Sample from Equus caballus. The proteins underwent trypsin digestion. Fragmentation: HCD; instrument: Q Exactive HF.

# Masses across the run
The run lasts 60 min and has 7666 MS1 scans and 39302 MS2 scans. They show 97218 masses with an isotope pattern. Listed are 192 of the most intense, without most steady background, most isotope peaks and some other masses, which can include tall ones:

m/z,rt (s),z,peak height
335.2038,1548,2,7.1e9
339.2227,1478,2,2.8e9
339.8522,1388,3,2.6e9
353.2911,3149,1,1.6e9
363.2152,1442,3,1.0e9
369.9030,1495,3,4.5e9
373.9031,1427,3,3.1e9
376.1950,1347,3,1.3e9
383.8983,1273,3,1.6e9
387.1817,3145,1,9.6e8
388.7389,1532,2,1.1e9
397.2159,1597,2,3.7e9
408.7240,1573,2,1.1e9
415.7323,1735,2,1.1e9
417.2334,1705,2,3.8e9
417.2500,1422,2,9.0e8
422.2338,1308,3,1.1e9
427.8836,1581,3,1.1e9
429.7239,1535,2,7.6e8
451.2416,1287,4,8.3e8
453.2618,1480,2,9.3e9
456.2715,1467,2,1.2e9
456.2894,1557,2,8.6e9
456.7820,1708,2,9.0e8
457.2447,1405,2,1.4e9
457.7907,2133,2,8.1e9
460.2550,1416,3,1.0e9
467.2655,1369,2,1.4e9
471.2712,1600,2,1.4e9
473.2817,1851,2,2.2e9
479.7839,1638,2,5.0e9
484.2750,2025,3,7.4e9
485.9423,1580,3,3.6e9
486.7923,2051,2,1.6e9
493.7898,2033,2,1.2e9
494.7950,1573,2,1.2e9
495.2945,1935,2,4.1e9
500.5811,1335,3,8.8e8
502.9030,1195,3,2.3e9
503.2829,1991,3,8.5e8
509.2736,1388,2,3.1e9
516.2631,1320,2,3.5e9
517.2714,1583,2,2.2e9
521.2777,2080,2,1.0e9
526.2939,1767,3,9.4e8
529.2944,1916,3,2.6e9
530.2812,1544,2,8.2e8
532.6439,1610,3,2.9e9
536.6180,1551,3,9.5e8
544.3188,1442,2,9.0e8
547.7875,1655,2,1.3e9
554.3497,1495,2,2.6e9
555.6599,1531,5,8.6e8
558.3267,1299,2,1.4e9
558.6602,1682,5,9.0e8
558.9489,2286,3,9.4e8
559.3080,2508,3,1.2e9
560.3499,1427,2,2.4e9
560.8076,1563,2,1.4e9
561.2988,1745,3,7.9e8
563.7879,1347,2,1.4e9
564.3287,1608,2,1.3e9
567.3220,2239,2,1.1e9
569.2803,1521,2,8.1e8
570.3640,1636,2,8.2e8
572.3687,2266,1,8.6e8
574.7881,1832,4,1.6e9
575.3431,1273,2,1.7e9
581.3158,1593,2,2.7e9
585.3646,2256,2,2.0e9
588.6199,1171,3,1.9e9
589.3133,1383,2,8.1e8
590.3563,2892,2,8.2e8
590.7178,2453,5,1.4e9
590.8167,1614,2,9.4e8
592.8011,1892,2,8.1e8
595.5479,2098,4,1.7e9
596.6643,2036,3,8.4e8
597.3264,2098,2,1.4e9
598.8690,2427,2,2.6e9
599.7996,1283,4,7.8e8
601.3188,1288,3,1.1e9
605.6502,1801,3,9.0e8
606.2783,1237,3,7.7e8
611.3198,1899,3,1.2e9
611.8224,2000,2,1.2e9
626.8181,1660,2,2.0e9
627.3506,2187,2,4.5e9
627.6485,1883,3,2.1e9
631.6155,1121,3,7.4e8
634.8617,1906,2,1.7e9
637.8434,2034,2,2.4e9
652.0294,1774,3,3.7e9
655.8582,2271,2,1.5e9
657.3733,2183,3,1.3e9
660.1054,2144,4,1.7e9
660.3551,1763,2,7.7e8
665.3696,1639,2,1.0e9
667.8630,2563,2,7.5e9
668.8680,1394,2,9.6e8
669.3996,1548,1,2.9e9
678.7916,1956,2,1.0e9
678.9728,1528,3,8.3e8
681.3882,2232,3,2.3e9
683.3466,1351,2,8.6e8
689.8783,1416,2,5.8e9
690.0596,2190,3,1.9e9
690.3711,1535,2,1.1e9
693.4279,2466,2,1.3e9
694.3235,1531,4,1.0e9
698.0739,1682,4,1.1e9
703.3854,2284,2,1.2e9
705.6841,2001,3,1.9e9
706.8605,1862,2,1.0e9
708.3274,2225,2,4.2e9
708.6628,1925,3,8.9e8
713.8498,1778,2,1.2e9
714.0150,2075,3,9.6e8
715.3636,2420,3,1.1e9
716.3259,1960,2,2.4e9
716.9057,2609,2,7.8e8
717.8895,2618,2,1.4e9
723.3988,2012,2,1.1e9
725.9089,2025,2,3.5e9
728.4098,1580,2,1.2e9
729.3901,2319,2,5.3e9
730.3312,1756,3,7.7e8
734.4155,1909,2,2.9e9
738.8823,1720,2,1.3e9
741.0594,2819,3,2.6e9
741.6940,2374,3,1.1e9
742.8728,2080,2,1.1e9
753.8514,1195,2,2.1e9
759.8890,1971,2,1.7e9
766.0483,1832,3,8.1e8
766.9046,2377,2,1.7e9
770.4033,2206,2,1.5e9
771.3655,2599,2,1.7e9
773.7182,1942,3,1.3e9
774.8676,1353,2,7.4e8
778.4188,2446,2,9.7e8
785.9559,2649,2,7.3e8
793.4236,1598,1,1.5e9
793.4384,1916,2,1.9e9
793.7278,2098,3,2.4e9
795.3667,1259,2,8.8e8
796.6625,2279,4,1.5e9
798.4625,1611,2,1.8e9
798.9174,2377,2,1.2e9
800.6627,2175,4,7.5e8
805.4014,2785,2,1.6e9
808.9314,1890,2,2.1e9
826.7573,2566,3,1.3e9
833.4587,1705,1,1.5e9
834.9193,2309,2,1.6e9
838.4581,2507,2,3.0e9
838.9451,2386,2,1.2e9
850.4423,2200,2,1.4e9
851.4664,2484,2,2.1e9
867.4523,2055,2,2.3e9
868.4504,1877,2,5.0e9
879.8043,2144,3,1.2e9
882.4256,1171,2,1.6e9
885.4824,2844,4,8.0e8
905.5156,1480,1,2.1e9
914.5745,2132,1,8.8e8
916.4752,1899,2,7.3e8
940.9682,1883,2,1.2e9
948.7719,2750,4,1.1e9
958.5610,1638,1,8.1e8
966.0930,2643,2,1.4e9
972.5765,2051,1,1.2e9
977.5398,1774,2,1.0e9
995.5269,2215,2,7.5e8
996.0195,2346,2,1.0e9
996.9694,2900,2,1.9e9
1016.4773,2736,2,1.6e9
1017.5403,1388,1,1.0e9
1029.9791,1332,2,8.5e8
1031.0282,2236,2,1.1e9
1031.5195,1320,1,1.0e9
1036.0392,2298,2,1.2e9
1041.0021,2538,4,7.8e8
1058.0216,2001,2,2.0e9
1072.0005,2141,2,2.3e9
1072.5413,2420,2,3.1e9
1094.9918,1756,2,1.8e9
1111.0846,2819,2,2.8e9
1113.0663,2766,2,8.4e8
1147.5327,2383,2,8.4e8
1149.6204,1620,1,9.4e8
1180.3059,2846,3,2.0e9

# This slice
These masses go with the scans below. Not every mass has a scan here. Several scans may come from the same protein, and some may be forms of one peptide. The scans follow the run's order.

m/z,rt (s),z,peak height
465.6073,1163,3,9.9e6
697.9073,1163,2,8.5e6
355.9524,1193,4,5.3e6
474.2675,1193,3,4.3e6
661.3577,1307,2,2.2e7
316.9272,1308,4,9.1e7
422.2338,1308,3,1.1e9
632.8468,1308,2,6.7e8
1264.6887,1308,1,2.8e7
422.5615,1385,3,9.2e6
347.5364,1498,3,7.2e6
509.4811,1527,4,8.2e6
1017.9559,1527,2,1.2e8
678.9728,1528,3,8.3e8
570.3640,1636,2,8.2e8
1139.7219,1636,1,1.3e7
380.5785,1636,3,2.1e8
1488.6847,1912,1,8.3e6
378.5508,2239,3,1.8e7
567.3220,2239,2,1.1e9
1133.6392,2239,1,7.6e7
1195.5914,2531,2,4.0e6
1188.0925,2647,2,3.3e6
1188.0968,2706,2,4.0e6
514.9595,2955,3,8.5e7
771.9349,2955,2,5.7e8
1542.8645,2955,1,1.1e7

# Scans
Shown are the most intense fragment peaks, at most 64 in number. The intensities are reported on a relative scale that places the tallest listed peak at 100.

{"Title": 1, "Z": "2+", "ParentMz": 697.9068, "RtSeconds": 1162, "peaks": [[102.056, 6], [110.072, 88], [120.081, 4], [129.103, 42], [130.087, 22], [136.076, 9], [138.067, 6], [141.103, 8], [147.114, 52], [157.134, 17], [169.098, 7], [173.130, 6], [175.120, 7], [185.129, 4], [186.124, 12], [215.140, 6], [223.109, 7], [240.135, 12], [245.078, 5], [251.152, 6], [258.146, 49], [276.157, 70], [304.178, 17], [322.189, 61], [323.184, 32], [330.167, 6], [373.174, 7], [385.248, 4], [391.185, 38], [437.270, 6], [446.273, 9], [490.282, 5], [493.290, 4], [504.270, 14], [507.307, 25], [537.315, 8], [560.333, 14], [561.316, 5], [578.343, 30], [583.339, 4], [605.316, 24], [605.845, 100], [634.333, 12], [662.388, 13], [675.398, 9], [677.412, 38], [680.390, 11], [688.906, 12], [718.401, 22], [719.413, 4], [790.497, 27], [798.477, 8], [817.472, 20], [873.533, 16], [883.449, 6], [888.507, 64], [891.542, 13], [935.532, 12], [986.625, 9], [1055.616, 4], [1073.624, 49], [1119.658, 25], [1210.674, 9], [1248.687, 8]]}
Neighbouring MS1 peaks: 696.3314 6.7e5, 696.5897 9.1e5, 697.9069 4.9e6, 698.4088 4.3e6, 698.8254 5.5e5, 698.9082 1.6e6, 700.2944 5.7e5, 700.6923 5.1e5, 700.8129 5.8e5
Likeliest peptide: ALHK[+57.0215]AVLTIDEK (0.90)
Source protein: Serpin family A member 1 (SERPINA1, A0A5F5PRE7)
Assigned peaks:
102.06  imm E
110.07  imm H
129.10  y1-H2O
130.09  y1-NH3
147.11  y1
157.13  a2
185.13  b2
215.14  internal LT
245.08  internal DE
251.15  internal LH
258.15  y2-H2O
276.16  y2
304.18  b3-H2O
322.19  b3
323.18  internal HK[+57.0215]
330.17  internal TID
373.17  y3-H2O
385.25  internal AVLT
391.19  y3
437.27  b8-H2O^2
446.27  b8^2
490.28  b4-NH3
493.29  internal HK[+57.0215]AV
504.27  y4
507.31  b4
537.32  y9^2
560.33  b10^2
561.32  b5-NH3
578.34  b5
605.32  y5
605.85  y10^2
662.39  y11^2
677.41  b6
688.91  parent-H2O^2
718.40  y6
790.50  b7
817.47  y7
873.53  b8-H2O
888.51  y8
891.54  b8
986.63  b9-H2O
1055.62  y9-H2O
1073.62  y9
1119.66  b10
1210.67  y10

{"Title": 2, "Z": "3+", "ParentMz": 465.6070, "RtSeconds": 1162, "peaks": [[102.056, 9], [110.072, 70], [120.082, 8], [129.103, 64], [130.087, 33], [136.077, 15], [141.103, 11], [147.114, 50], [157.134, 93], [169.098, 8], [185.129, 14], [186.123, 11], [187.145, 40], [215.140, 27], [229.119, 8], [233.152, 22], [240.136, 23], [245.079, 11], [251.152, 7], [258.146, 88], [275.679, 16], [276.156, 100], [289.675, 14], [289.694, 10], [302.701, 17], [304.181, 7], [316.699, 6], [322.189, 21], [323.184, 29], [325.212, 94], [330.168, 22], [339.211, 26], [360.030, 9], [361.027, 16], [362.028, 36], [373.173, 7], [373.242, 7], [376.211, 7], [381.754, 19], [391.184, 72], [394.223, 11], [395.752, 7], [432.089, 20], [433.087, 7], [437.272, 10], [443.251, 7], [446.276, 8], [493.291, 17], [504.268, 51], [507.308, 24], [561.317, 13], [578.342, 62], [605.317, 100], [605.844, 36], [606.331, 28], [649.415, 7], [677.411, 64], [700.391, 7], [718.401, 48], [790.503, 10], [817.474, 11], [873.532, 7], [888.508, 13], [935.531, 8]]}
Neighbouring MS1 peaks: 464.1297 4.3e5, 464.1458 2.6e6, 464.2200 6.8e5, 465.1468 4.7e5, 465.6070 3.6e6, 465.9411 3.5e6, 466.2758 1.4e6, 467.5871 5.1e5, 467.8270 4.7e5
The same neutral mass as scan 1, in a different charge state and at about the same time. The peaks in common include scan 1's y2, y3, y4, y5, y6, y7, y8 and y10^2.
Likeliest peptide: ALHK[+57.0215]AVLTIDEK (0.85); other (0.15)
Source protein: Serpin family A member 1 (SERPINA1, A0A5F5PRE7)
Assigned peaks:
102.06  imm E
110.07  imm H
129.10  y1-H2O
130.09  y1-NH3
147.11  y1
157.13  a2
185.13  b2
187.15  internal LT-CO
215.14  internal LT
229.12  internal ID
245.08  internal DE
251.15  internal LH
258.15  y2-H2O
276.16  y2
289.68  b5^2
304.18  b3-H2O
322.19  b3
323.18  internal HK[+57.0215]
330.17  internal TID
339.21  b6^2
373.17  y3-H2O
391.18  y3
394.22  internal HK[+57.0215]A
395.75  b7^2
437.27  b8-H2O^2
443.25  internal LTID
446.28  b8^2
493.29  internal HK[+57.0215]AV
504.27  y4
507.31  b4
561.32  b5-NH3
578.34  b5
605.32  y5
605.84  y10^2
649.42  a6
677.41  b6
700.39  y6-H2O
718.40  y6
790.50  b7
817.47  y7
873.53  b8-H2O
888.51  y8

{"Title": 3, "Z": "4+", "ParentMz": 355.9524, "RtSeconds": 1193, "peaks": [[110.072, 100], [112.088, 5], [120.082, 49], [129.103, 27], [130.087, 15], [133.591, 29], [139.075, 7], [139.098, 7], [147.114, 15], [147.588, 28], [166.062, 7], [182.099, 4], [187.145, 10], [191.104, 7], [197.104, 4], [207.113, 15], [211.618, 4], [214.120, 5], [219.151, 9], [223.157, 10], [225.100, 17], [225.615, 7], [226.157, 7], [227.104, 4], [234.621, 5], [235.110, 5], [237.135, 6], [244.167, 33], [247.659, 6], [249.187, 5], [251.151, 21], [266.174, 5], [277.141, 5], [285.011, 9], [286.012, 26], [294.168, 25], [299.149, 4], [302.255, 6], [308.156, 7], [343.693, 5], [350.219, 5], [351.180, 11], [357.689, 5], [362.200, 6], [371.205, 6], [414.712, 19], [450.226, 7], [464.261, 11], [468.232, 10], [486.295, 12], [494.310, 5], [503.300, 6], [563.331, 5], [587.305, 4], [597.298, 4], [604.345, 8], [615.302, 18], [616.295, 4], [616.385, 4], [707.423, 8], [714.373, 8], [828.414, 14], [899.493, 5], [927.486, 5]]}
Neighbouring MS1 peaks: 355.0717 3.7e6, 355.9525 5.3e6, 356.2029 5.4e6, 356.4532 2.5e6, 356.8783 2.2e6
Likeliest peptide: RHSSFVNVHLPK (0.99)
Source protein: Serpin family A member 1 (SERPINA1, A0A5F5PRE7)
Assigned peaks:
110.07  imm H
112.09  imm R-NH3
120.08  imm F
129.10  y1-H2O
130.09  y1-NH3
139.08  b2-NH3^2
147.11  y1
147.59  b2^2
182.10  b3-H2O^2
191.10  b3^2
197.10  internal HS-CO
207.11  internal SF-CO
214.12  internal VN
223.16  internal HL-CO
225.10  internal HS
225.62  b4-H2O^2
226.16  y2-H2O
234.62  b4^2
235.11  internal SF
237.14  internal VH
244.17  y2
247.66  y4^2
251.15  internal HL
266.17  a2
277.14  b2-NH3
294.17  b2
299.15  b5-H2O^2
308.16  b5^2
350.22  internal VHL
351.18  internal NVH
357.69  b6^2
414.71  b7^2
450.23  b4-H2O
464.26  internal NVHL
468.23  b4
494.31  y4
587.31  a5
597.30  b5-H2O
615.30  b5
707.42  y6
714.37  b6
828.41  b7
899.49  a8
927.49  b8

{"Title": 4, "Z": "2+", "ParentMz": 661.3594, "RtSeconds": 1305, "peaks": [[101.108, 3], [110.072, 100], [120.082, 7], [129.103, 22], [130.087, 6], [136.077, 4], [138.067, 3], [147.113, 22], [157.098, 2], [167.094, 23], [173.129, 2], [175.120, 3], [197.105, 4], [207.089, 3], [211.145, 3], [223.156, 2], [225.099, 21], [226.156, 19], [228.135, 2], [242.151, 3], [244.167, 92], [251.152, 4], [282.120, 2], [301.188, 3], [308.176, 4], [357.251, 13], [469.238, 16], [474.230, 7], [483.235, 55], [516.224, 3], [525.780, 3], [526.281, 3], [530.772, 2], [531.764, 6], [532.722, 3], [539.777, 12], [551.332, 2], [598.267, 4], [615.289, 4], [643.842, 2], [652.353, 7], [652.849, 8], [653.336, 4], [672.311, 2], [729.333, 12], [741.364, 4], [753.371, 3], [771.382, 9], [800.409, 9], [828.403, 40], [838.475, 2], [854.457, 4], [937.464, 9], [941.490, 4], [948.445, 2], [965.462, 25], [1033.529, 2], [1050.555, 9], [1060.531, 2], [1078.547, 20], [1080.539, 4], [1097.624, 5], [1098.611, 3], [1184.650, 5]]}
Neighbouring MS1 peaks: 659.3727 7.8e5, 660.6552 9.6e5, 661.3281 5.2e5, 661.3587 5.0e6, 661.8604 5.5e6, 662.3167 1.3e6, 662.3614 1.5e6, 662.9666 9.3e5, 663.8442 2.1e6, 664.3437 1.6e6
Likeliest peptide: HSSFVNVH[+57.0215]LPK (0.65); other (0.35)
Source protein: Serpin family A member 1 (SERPINA1, A0A5F5PRE7), if the peptide is right
Assigned peaks:
101.11  imm K
110.07  imm H
120.08  imm F
129.10  y1-H2O
130.09  y1-NH3
147.11  y1
197.11  a2
207.09  b2-H2O
211.15  internal LP
225.10  b2
226.16  y2-H2O
244.17  y2
308.18  internal H[+57.0215]L
357.25  y3
474.23  b8-H2O^2
483.24  b8^2
530.77  b9-H2O^2
539.78  b9^2
551.33  y4
652.35  parent-H2O^2
652.85  parent-NH3^2
672.31  b6
753.37  b7-H2O
771.38  b7
937.46  a8
948.45  b8-NH3
965.46  b8
1050.56  a9
1060.53  b9-H2O
1078.55  b9
1097.62  y9
1184.65  y10

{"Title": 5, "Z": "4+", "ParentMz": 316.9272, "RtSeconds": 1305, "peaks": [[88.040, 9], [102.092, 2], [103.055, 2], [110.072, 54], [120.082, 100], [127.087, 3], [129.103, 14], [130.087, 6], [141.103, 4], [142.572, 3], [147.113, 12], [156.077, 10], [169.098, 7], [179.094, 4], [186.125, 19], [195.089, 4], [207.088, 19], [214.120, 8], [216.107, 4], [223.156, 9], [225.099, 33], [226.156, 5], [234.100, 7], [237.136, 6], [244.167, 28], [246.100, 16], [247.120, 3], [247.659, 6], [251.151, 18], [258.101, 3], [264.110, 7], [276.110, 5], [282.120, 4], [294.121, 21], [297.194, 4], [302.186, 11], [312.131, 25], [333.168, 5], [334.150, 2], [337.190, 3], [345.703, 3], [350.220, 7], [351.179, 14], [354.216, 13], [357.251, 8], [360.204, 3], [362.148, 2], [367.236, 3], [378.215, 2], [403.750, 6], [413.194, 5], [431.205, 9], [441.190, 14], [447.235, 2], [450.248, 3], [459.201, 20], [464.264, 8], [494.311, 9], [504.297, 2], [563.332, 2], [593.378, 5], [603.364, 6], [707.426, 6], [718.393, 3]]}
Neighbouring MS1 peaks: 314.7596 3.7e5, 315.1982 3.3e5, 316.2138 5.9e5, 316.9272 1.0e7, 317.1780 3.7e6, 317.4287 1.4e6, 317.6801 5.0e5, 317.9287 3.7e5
Relative to scan 3, this peptide measures about 156.10 Da lighter. Shared peaks include scan 3's y1, y2, y4, y4^2 and y6. Moved by the same mass: scan 3's b4 to 312.13 (b3 here), b5 to 459.20 (b4 here).
Likeliest peptide: HSSFVNVHLPK (0.99)
Source protein: Serpin family A member 1 (SERPINA1, A0A5F5PRE7)
Assigned peaks:
110.07  imm H
120.08  imm F
129.10  y1-H2O
130.09  y1-NH3
147.11  y1
186.13  internal VN-CO
207.09  b2-H2O
214.12  internal VN
223.16  internal HL-CO
225.10  b2
226.16  y2-H2O
237.14  internal VH
244.17  y2
247.66  y4^2
251.15  internal HL
294.12  b3-H2O
297.19  y5^2
312.13  b3
345.70  y6-NH3^2
350.22  internal VHL
351.18  internal NVH
354.22  y6^2
357.25  y3
403.75  y7^2
431.21  a4
441.19  b4-H2O
450.25  internal VNVH
459.20  b4
464.26  internal NVHL
494.31  y4
593.38  y5
707.43  y6

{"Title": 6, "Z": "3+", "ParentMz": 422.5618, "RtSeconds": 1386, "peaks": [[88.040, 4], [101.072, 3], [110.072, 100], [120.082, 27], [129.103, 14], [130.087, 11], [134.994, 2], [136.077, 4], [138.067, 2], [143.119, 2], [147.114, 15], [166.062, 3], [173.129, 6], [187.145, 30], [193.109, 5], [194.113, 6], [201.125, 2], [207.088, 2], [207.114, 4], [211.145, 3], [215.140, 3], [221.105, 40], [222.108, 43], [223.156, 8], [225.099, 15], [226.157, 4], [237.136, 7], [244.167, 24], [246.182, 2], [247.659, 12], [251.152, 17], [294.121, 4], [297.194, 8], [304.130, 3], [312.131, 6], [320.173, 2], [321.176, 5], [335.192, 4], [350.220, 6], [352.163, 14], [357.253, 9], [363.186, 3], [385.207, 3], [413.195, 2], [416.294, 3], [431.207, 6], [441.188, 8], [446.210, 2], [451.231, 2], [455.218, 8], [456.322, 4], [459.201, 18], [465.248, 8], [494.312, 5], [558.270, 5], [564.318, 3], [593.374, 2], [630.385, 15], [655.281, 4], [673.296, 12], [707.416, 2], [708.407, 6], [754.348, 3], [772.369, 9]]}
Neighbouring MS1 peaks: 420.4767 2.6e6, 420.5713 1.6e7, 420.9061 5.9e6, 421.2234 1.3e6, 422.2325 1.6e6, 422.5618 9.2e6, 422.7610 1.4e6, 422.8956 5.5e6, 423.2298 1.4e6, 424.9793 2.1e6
Compared with scan 5, the neutral mass is about 0.98 Da heavier. Shared peaks include that scan's b4, y1, y2, y3, y4, y4^2, y5 and y5^2. Shifted by that mass: scan 5's y6 to 708.41.
Likeliest peptide: HSSFVN[+0.9840]VHLPK (0.99)
Source protein: Serpin family A member 1 (SERPINA1, A0A5F5PRE7)
Assigned peaks:
110.07  imm H
120.08  imm F
129.10  y1-H2O
130.09  y1-NH3
147.11  y1
207.09  b2-H2O
211.15  internal LP
223.16  internal HL-CO
225.10  b2
226.16  y2-H2O
237.14  internal VH
244.17  y2
247.66  y4^2
251.15  internal HL
294.12  b3-H2O
297.19  y5^2
312.13  b3
350.22  internal VHL
352.16  internal N[+0.9840]VH
357.25  y3
431.21  a4
441.19  b4-H2O
446.21  b8-H2O^2
451.23  internal VN[+0.9840]VH
455.22  b8^2
459.20  b4
465.25  internal N[+0.9840]VHL
494.31  y4
558.27  b5
593.37  y5
655.28  b6-H2O
673.30  b6
708.41  y6
754.35  b7-H2O
772.37  b7

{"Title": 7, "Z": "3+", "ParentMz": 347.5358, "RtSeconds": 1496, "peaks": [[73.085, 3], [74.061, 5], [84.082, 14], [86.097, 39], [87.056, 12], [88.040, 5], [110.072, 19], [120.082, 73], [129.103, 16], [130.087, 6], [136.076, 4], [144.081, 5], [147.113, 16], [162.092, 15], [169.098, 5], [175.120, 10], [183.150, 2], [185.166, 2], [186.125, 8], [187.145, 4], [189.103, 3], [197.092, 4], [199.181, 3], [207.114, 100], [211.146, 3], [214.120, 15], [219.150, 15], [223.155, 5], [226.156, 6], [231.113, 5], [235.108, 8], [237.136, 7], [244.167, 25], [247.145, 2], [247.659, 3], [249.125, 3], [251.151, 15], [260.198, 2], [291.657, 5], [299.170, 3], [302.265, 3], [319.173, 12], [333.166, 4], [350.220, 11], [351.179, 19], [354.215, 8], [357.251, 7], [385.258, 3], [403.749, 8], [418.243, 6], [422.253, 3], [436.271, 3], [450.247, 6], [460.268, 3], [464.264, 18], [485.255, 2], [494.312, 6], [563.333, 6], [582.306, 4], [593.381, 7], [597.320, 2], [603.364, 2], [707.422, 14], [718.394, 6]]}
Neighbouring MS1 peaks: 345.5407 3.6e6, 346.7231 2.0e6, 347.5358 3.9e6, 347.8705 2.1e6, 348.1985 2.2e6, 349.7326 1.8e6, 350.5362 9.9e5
Relative to scan 5, the neutral mass is about 224.09 Da lighter. Recurring here: that scan's y2, y3, y4, y4^2, y5, y6, y6^2 and y7^2. Shifted by that mass: scan 5's b4 to 235.11 (b2 here).
Likeliest peptide: SFVNVHLPK (0.99)
Source protein: Serpin family A member 1 (SERPINA1, A0A5F5PRE7)
Assigned peaks:
74.06  y1^2
84.08  imm K-NH3
86.10  imm L/I
87.06  imm N
110.07  imm H
120.08  imm F
129.10  y1-H2O
130.09  y1-NH3
147.11  y1
183.15  internal LP-CO
186.13  internal VN-CO
207.11  a2
211.15  internal LP
214.12  internal VN
219.15  internal FV-CO
223.16  internal HL-CO
226.16  y2-H2O
235.11  b2
237.14  internal VH
244.17  y2
247.15  internal FV
247.66  y4^2
251.15  internal HL
350.22  internal VHL
351.18  internal NVH
354.22  y6^2
357.25  y3
403.75  y7^2
450.25  internal VNVH
464.26  internal NVHL
494.31  y4
593.38  y5
707.42  y6

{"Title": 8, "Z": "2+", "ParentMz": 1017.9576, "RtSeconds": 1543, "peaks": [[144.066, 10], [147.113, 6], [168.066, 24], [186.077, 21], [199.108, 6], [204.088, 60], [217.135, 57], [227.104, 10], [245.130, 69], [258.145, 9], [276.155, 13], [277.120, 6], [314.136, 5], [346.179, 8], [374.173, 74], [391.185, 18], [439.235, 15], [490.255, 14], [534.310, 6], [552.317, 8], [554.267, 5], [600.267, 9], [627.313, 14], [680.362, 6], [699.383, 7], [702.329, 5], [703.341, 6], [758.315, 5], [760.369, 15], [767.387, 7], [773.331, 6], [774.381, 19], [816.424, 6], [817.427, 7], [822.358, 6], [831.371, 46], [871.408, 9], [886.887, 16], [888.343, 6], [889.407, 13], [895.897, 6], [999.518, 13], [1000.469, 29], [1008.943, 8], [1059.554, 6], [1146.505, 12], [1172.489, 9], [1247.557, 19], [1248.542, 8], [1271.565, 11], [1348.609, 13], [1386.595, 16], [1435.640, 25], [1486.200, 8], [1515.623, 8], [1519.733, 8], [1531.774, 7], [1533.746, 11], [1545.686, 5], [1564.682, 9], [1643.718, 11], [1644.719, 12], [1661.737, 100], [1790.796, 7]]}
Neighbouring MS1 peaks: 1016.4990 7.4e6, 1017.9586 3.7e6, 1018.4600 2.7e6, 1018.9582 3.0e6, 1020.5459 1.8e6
Likeliest peptide: PFEPESTTEQDFHVDEK (0.99)
Source protein: Serpin family A member 1 (SERPINA1, A0A5F5PRE7)
Assigned peaks:
147.11  y1
199.11  internal EP-CO
217.14  a2
227.10  internal EP
245.13  b2
258.15  y2-H2O
276.16  y2
277.12  internal FE
314.14  internal PES
346.18  a3
374.17  b3
391.19  y3
490.26  y4
600.27  b5
627.31  y5
773.33  b13^2
774.38  y6
831.37  y14^2
886.89  y15-H2O^2
895.90  y15^2
1008.94  parent-H2O^2
1146.51  b10
1247.56  y10
1348.61  y11
1435.64  y12
1564.68  y13
1643.72  y14-H2O
1644.72  b14
1661.74  y14

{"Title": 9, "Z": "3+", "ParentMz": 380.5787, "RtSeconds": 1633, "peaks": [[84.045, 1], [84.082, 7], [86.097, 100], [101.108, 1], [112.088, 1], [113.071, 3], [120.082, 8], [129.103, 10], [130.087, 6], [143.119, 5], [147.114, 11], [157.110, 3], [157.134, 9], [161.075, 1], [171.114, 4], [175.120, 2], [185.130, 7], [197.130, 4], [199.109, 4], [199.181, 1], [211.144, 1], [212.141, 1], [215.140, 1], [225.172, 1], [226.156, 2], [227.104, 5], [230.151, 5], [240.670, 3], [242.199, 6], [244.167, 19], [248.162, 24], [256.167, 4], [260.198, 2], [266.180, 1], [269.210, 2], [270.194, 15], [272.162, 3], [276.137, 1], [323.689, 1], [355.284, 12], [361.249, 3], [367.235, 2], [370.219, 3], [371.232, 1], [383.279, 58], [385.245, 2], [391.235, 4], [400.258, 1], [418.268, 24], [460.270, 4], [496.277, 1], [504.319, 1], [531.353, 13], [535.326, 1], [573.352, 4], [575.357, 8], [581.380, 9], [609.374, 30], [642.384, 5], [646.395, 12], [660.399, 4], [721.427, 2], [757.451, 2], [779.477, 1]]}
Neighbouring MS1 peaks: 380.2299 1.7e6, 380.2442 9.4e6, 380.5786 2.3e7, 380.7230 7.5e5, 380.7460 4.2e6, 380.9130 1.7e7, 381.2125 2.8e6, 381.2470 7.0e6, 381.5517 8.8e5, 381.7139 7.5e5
Likeliest peptide: RILPELGITK (0.99)
Source protein: Serpin family A member 1 (SERPINA1, A0A5F5PRE7)
Assigned peaks:
84.05  imm E-H2O
84.08  imm K-NH3
86.10  imm L/I
101.11  imm K
112.09  imm R-NH3
129.10  y1-H2O
130.09  y1-NH3
143.12  internal LG-CO
147.11  y1
171.11  internal LG
197.13  internal IT-H2O
199.11  internal PE-CO
211.14  internal LP
215.14  internal IT
227.10  internal PE
230.15  y2-H2O
240.67  b4^2
242.20  a2
248.16  y2
266.18  y5^2
270.19  b2
272.16  internal GIT
355.28  a3
361.25  y3
370.22  y7-H2O^2
383.28  b3
385.25  internal LGIT
400.26  y4-H2O
418.27  y4
531.35  y5
581.38  a5
609.37  b5
642.38  y6-H2O
660.40  y6
757.45  y7
779.48  b7

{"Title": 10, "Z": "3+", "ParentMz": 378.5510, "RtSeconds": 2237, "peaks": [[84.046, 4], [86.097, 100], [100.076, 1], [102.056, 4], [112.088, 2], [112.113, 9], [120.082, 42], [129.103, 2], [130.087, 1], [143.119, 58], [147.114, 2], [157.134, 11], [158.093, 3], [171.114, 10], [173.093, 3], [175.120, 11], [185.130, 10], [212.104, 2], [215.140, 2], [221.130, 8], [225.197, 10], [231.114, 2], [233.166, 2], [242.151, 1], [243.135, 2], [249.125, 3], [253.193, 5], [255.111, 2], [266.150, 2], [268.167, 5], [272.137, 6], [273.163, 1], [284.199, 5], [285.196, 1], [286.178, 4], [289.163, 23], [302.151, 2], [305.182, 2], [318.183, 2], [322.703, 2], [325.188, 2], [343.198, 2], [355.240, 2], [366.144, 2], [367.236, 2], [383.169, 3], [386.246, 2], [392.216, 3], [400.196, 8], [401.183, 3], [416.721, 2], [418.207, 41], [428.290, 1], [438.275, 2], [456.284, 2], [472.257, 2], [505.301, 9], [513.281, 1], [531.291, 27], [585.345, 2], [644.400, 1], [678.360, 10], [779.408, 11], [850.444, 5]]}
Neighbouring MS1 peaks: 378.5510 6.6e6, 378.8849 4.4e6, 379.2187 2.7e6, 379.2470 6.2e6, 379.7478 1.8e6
Likeliest peptide: GILATFLENR (0.99)
Source protein: Serpin family A member 1 (SERPINA1, A0A5F5PRE7)
Assigned peaks:
84.05  imm E-H2O
86.10  imm L/I
102.06  imm E
112.09  imm R-NH3
120.08  imm F
143.12  a2
157.13  internal LA-CO
158.09  y1-NH3
171.11  b2
173.09  internal AT
175.12  y1
185.13  internal LA
215.14  internal LE-CO
221.13  internal TF-CO
231.11  internal TF-H2O
243.14  internal LE
249.13  internal TF
266.15  y4^2
268.17  internal LAT-H2O
272.14  y2-NH3
284.20  b3
286.18  internal LAT
289.16  y2
355.24  b4
400.20  y3-H2O
401.18  y3-NH3
416.72  y7-H2O^2
418.21  y3
428.29  a5
438.28  b5-H2O
456.28  b5
513.28  y4-H2O
531.29  y4
585.35  b6-H2O
678.36  y5
779.41  y6
850.44  y7

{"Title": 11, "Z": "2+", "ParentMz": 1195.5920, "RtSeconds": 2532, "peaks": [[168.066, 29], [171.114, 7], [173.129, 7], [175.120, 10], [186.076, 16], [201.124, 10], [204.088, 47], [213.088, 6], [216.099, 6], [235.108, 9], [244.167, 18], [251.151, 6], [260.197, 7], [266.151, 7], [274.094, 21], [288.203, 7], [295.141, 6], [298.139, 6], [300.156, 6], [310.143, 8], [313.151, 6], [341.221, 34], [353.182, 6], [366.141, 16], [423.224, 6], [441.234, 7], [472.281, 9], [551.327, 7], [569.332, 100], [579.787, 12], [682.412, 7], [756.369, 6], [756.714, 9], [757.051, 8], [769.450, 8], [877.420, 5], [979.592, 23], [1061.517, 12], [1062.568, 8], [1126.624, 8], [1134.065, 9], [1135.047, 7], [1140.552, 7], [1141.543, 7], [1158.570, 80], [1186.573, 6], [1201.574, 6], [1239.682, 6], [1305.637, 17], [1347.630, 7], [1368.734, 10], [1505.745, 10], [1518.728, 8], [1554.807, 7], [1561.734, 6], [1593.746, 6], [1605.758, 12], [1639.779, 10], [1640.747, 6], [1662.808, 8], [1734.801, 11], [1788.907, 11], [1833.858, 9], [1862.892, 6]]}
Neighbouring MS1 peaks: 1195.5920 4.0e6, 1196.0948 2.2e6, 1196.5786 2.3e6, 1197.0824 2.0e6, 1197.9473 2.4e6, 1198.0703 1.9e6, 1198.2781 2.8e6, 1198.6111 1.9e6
Likeliest peptide: GTEAAGTTM[+15.9949]WEIM[+15.9949]PISLPPDLK (0.90)
Source protein: Serpin family A member 1 (SERPINA1, A0A5F5PRE7)
Assigned peaks:
260.20  y2
310.14  internal PPD
423.22  internal LPPD
472.28  y4
551.33  y5-H2O
569.33  y5
682.41  y6
769.45  y7
979.59  y9
1126.62  y10
1158.57  y21-NH3^2
1186.57  parent-H2O^2
1239.68  y11
1368.73  y12
1554.81  y13

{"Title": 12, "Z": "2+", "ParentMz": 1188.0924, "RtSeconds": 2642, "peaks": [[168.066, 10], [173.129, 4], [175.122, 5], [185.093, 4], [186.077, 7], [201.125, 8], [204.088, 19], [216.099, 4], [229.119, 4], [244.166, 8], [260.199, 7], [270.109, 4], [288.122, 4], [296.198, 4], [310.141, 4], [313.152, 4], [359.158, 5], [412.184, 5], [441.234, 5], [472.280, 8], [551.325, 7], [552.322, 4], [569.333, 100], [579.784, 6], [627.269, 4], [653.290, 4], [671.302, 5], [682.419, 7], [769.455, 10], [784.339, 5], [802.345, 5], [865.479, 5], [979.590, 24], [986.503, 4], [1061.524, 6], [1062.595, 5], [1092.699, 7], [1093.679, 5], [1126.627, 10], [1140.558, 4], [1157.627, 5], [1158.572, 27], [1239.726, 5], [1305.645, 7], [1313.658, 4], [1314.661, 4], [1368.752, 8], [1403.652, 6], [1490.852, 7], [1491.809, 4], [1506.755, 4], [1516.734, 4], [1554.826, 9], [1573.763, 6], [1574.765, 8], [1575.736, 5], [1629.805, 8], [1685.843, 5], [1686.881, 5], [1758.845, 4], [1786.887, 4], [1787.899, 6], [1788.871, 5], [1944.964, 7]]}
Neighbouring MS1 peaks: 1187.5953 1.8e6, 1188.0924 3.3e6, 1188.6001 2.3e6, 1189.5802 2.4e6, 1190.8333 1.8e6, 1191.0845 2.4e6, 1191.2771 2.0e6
Likeliest peptide: GTEAAGTTMWEIM[+15.9949]PISLPPDLK with an M+1 precursor (0.99)
Source protein: Serpin family A member 1 (SERPINA1, A0A5F5PRE7)
Assigned peaks:
173.13  internal IS-CO
201.13  internal IS
229.12  internal DL
260.20  y2
270.11  b3-H2O
288.12  b3
310.14  internal PPD
359.16  b4
412.18  b5-H2O
472.28  y4
551.33  y5-H2O
569.33  y5
671.30  b8-H2O
682.42  y6
769.46  y7
802.35  b9-H2O
979.59  y9
1126.63  y10
1239.73  y11
1368.75  y12
1554.83  y13
1944.96  y17

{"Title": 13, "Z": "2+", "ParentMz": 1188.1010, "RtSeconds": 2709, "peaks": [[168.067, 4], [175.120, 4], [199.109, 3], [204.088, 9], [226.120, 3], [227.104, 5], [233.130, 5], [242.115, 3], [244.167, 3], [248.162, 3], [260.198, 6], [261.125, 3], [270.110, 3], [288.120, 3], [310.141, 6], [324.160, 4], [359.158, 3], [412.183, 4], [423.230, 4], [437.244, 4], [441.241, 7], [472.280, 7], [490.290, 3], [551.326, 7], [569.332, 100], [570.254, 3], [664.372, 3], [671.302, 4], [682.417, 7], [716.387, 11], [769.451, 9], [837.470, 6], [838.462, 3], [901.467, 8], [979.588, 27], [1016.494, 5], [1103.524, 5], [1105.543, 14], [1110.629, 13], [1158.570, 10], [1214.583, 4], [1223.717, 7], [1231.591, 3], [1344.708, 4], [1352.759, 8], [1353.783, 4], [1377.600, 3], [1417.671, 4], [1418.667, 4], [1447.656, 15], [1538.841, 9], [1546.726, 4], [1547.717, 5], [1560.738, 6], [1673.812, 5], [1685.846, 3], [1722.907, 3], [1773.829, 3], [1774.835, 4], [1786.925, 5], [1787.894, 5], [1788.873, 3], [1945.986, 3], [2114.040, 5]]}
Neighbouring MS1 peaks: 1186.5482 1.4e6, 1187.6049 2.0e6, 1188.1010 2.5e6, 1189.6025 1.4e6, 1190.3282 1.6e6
Likeliest peptide: GTEAAGTTM[+15.9949]WEIMPISLPPDLK with an M+1 precursor (0.99)
Source protein: Serpin family A member 1 (SERPINA1, A0A5F5PRE7)
Assigned peaks:
260.20  y2
270.11  b3-H2O
288.12  b3
310.14  internal PPD
359.16  b4
412.18  b5-H2O
472.28  y4
551.33  y5-H2O
569.33  y5
570.25  b7-H2O
671.30  b8-H2O
682.42  y6
769.45  y7
979.59  y9
1110.63  y10
1223.72  y11
1352.76  y12
1377.60  b13-H2O
1538.84  y13
1786.93  y15

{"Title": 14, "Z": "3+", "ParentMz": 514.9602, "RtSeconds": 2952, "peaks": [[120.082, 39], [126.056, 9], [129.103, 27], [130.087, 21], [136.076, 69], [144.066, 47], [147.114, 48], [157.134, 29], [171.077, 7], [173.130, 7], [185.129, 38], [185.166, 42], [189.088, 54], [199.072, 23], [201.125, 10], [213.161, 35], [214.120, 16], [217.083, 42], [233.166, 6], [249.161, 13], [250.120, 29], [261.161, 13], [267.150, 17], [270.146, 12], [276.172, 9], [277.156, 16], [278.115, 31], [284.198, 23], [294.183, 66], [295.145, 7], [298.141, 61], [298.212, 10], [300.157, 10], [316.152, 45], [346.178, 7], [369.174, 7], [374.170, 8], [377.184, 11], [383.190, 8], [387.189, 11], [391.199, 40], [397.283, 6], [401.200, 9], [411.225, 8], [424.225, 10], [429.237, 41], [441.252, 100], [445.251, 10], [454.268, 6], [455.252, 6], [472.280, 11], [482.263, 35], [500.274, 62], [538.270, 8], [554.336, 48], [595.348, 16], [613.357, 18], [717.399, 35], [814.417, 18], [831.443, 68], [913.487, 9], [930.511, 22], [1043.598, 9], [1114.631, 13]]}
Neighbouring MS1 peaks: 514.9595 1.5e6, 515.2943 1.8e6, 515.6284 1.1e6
Likeliest peptide: DTVLALVNYIFFK (0.99)
Source protein: Serpin family A member 1 (SERPINA1, A0A5F5PRE7)
Assigned peaks:
120.08  imm F
129.10  y1-H2O
130.09  y1-NH3
136.08  imm Y
147.11  y1
157.13  internal LA-CO
173.13  internal TV-CO
185.13  internal LA
185.17  internal VL-CO
189.09  a2
199.07  b2-H2O
201.13  internal TV
213.16  internal VL
214.12  internal VN
217.08  b2
233.17  internal IF-CO
250.12  internal NY-CO
261.16  internal IF
267.15  internal FF-CO
276.17  y2-H2O
277.16  y2-NH3
278.12  internal NY
284.20  internal VLA
294.18  y2
295.15  internal FF
298.14  b3-H2O
298.21  internal LAL
316.15  b3
377.18  internal VNY
391.20  internal NYI
397.28  internal VLAL
411.23  b4-H2O
424.23  y3-NH3
429.24  b4
441.25  y3
472.28  a5
482.26  b5-H2O
500.27  b5
538.27  internal NYIF
554.34  y4
595.35  b6-H2O
613.36  b6
717.40  y5
814.42  y6-NH3
831.44  y6
913.49  y7-NH3
930.51  y7
1043.60  y8
1114.63  y9

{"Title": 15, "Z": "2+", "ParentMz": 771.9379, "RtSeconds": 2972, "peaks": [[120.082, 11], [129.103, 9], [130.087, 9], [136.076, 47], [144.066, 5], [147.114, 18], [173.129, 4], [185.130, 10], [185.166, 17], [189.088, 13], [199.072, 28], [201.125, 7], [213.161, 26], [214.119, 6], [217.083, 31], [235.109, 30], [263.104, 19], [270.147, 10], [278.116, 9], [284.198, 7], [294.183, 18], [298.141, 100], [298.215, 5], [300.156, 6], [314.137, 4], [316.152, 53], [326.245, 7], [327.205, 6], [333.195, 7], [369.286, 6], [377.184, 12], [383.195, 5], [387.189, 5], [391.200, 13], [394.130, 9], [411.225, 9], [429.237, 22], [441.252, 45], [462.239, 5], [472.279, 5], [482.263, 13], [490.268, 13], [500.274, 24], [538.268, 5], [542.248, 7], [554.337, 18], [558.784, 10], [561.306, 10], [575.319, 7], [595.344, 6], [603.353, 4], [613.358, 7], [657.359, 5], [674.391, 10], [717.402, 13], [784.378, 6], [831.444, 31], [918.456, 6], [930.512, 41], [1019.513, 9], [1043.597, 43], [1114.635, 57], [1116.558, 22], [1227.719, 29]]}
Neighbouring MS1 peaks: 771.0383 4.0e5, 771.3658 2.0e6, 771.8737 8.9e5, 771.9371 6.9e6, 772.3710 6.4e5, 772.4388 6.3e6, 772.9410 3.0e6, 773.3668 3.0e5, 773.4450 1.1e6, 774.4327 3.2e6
Same neutral mass as scan 14, in a different charge state and at about the same time. Shared peaks include scan 14's y2, y3, y4, y5, y6, y7, y8 and y9.
Likeliest peptide: DTVLALVNYIFFK (0.99)
Source protein: Serpin family A member 1 (SERPINA1, A0A5F5PRE7)
Assigned peaks:
120.08  imm F
129.10  y1-H2O
130.09  y1-NH3
136.08  imm Y
147.11  y1
173.13  internal TV-CO
185.13  internal LA
185.17  internal VL-CO
189.09  a2
199.07  b2-H2O
201.13  internal TV
213.16  internal VL
214.12  internal VN
217.08  b2
278.12  internal NY
284.20  internal VLA
294.18  y2
298.14  b3-H2O
298.22  internal LAL
316.15  b3
327.21  internal LVN
377.18  internal VNY
391.20  internal NYI
411.23  b4-H2O
429.24  b4
441.25  y3
472.28  a5
482.26  b5-H2O
490.27  internal LVNY
500.27  b5
538.27  internal NYIF
554.34  y4
595.34  b6-H2O
613.36  b6
717.40  y5
831.44  y6
930.51  y7
1043.60  y8
1114.64  y9
1227.72  y10
Looks chimeric with: DFYPTDIDIEWK, 2+, precursor 771.37. Ions: b2 263.10, y2 333.20, y3 462.24, y4 575.32, y7 918.46, y8 1019.51, y9 1116.56

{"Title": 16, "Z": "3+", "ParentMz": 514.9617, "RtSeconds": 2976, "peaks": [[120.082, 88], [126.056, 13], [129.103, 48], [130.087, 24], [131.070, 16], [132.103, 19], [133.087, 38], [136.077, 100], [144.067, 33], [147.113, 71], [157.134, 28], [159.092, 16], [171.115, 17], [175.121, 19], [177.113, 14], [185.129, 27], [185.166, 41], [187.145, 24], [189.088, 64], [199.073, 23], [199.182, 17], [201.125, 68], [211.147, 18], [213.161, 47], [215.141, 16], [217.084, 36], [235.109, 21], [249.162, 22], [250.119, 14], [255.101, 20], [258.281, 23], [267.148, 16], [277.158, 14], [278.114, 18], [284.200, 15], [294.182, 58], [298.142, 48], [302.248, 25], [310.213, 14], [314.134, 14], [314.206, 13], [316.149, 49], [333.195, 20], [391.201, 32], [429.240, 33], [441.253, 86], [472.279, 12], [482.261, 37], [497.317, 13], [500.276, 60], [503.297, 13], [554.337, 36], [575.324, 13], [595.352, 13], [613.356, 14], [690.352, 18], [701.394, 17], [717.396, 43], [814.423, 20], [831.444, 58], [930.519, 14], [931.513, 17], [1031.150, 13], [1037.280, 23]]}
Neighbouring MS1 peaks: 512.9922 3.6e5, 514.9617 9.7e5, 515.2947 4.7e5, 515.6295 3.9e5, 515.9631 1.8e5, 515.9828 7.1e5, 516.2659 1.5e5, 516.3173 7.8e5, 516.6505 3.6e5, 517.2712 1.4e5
Same neutral mass as scan 15, at another charge and at about the same time. Recurring here: that scan's b6, y1, y2, y3, y4, y5, y6 and y7.
Likeliest peptide: DTVLALVNYIFFK (0.99)
Source protein: Serpin family A member 1 (SERPINA1, A0A5F5PRE7)
Assigned peaks:
120.08  imm F
129.10  y1-H2O
130.09  y1-NH3
136.08  imm Y
147.11  y1
157.13  internal LA-CO
185.13  internal LA
185.17  internal VL-CO
189.09  a2
199.07  b2-H2O
201.13  internal TV
213.16  internal VL
217.08  b2
250.12  internal NY-CO
277.16  y2-NH3
278.11  internal NY
284.20  internal VLA
294.18  y2
298.14  b3-H2O
316.15  b3
391.20  internal NYI
429.24  b4
441.25  y3
472.28  a5
482.26  b5-H2O
500.28  b5
554.34  y4
595.35  b6-H2O
613.36  b6
717.40  y5
814.42  y6-NH3
831.44  y6
930.52  y7

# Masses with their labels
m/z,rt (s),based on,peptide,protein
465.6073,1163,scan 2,ALHK[+57.0215]AVLTIDEK,SERPINA1
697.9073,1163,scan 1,ALHK[+57.0215]AVLTIDEK,SERPINA1
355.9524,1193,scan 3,RHSSFVNVHLPK,SERPINA1
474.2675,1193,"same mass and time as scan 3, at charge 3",RHSSFVNVHLPK,SERPINA1
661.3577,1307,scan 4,HSSFVNVH[+57.0215]LPK (uncertain),"SERPINA1, if the peptide is right"
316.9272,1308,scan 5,HSSFVNVHLPK,SERPINA1
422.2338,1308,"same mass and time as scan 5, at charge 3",HSSFVNVHLPK,SERPINA1
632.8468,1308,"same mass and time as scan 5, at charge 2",HSSFVNVHLPK,SERPINA1
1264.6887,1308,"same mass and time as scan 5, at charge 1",HSSFVNVHLPK,SERPINA1
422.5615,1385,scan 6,HSSFVN[+0.9840]VHLPK,SERPINA1
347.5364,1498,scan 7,SFVNVHLPK,SERPINA1
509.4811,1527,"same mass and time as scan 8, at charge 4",PFEPESTTEQDFHVDEK,SERPINA1
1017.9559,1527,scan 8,PFEPESTTEQDFHVDEK,SERPINA1
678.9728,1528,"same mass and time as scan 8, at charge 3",PFEPESTTEQDFHVDEK,SERPINA1
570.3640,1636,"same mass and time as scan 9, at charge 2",RILPELGITK,SERPINA1
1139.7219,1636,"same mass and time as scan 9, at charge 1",RILPELGITK,SERPINA1
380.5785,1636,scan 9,RILPELGITK,SERPINA1
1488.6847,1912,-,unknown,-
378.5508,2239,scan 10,GILATFLENR,SERPINA1
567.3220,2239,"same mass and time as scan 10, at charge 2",GILATFLENR,SERPINA1
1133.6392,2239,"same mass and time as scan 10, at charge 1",GILATFLENR,SERPINA1
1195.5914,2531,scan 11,GTEAAGTTM[+15.9949]WEIM[+15.9949]PISLPPDLK,SERPINA1
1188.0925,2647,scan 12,GTEAAGTTMWEIM[+15.9949]PISLPPDLK with an M+1 precursor,SERPINA1
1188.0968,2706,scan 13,GTEAAGTTM[+15.9949]WEIMPISLPPDLK with an M+1 precursor,SERPINA1
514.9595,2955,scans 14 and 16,DTVLALVNYIFFK,SERPINA1
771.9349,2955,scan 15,DTVLALVNYIFFK,SERPINA1
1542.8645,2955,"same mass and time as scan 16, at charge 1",DTVLALVNYIFFK,SERPINA1

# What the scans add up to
- Scans 1, 2, 3, 5, 6, 7, 8, 9, 10, 11, 12, 13, 14, 15 and 16: 9 peptides of Serpin family A member 1 (SERPINA1, A0A5F5PRE7). These scans cover residues 206-218, 224-240, 297-306, 328-337, 347-358 and 400-433 of its 462 residues. Scan 4 may belong here too.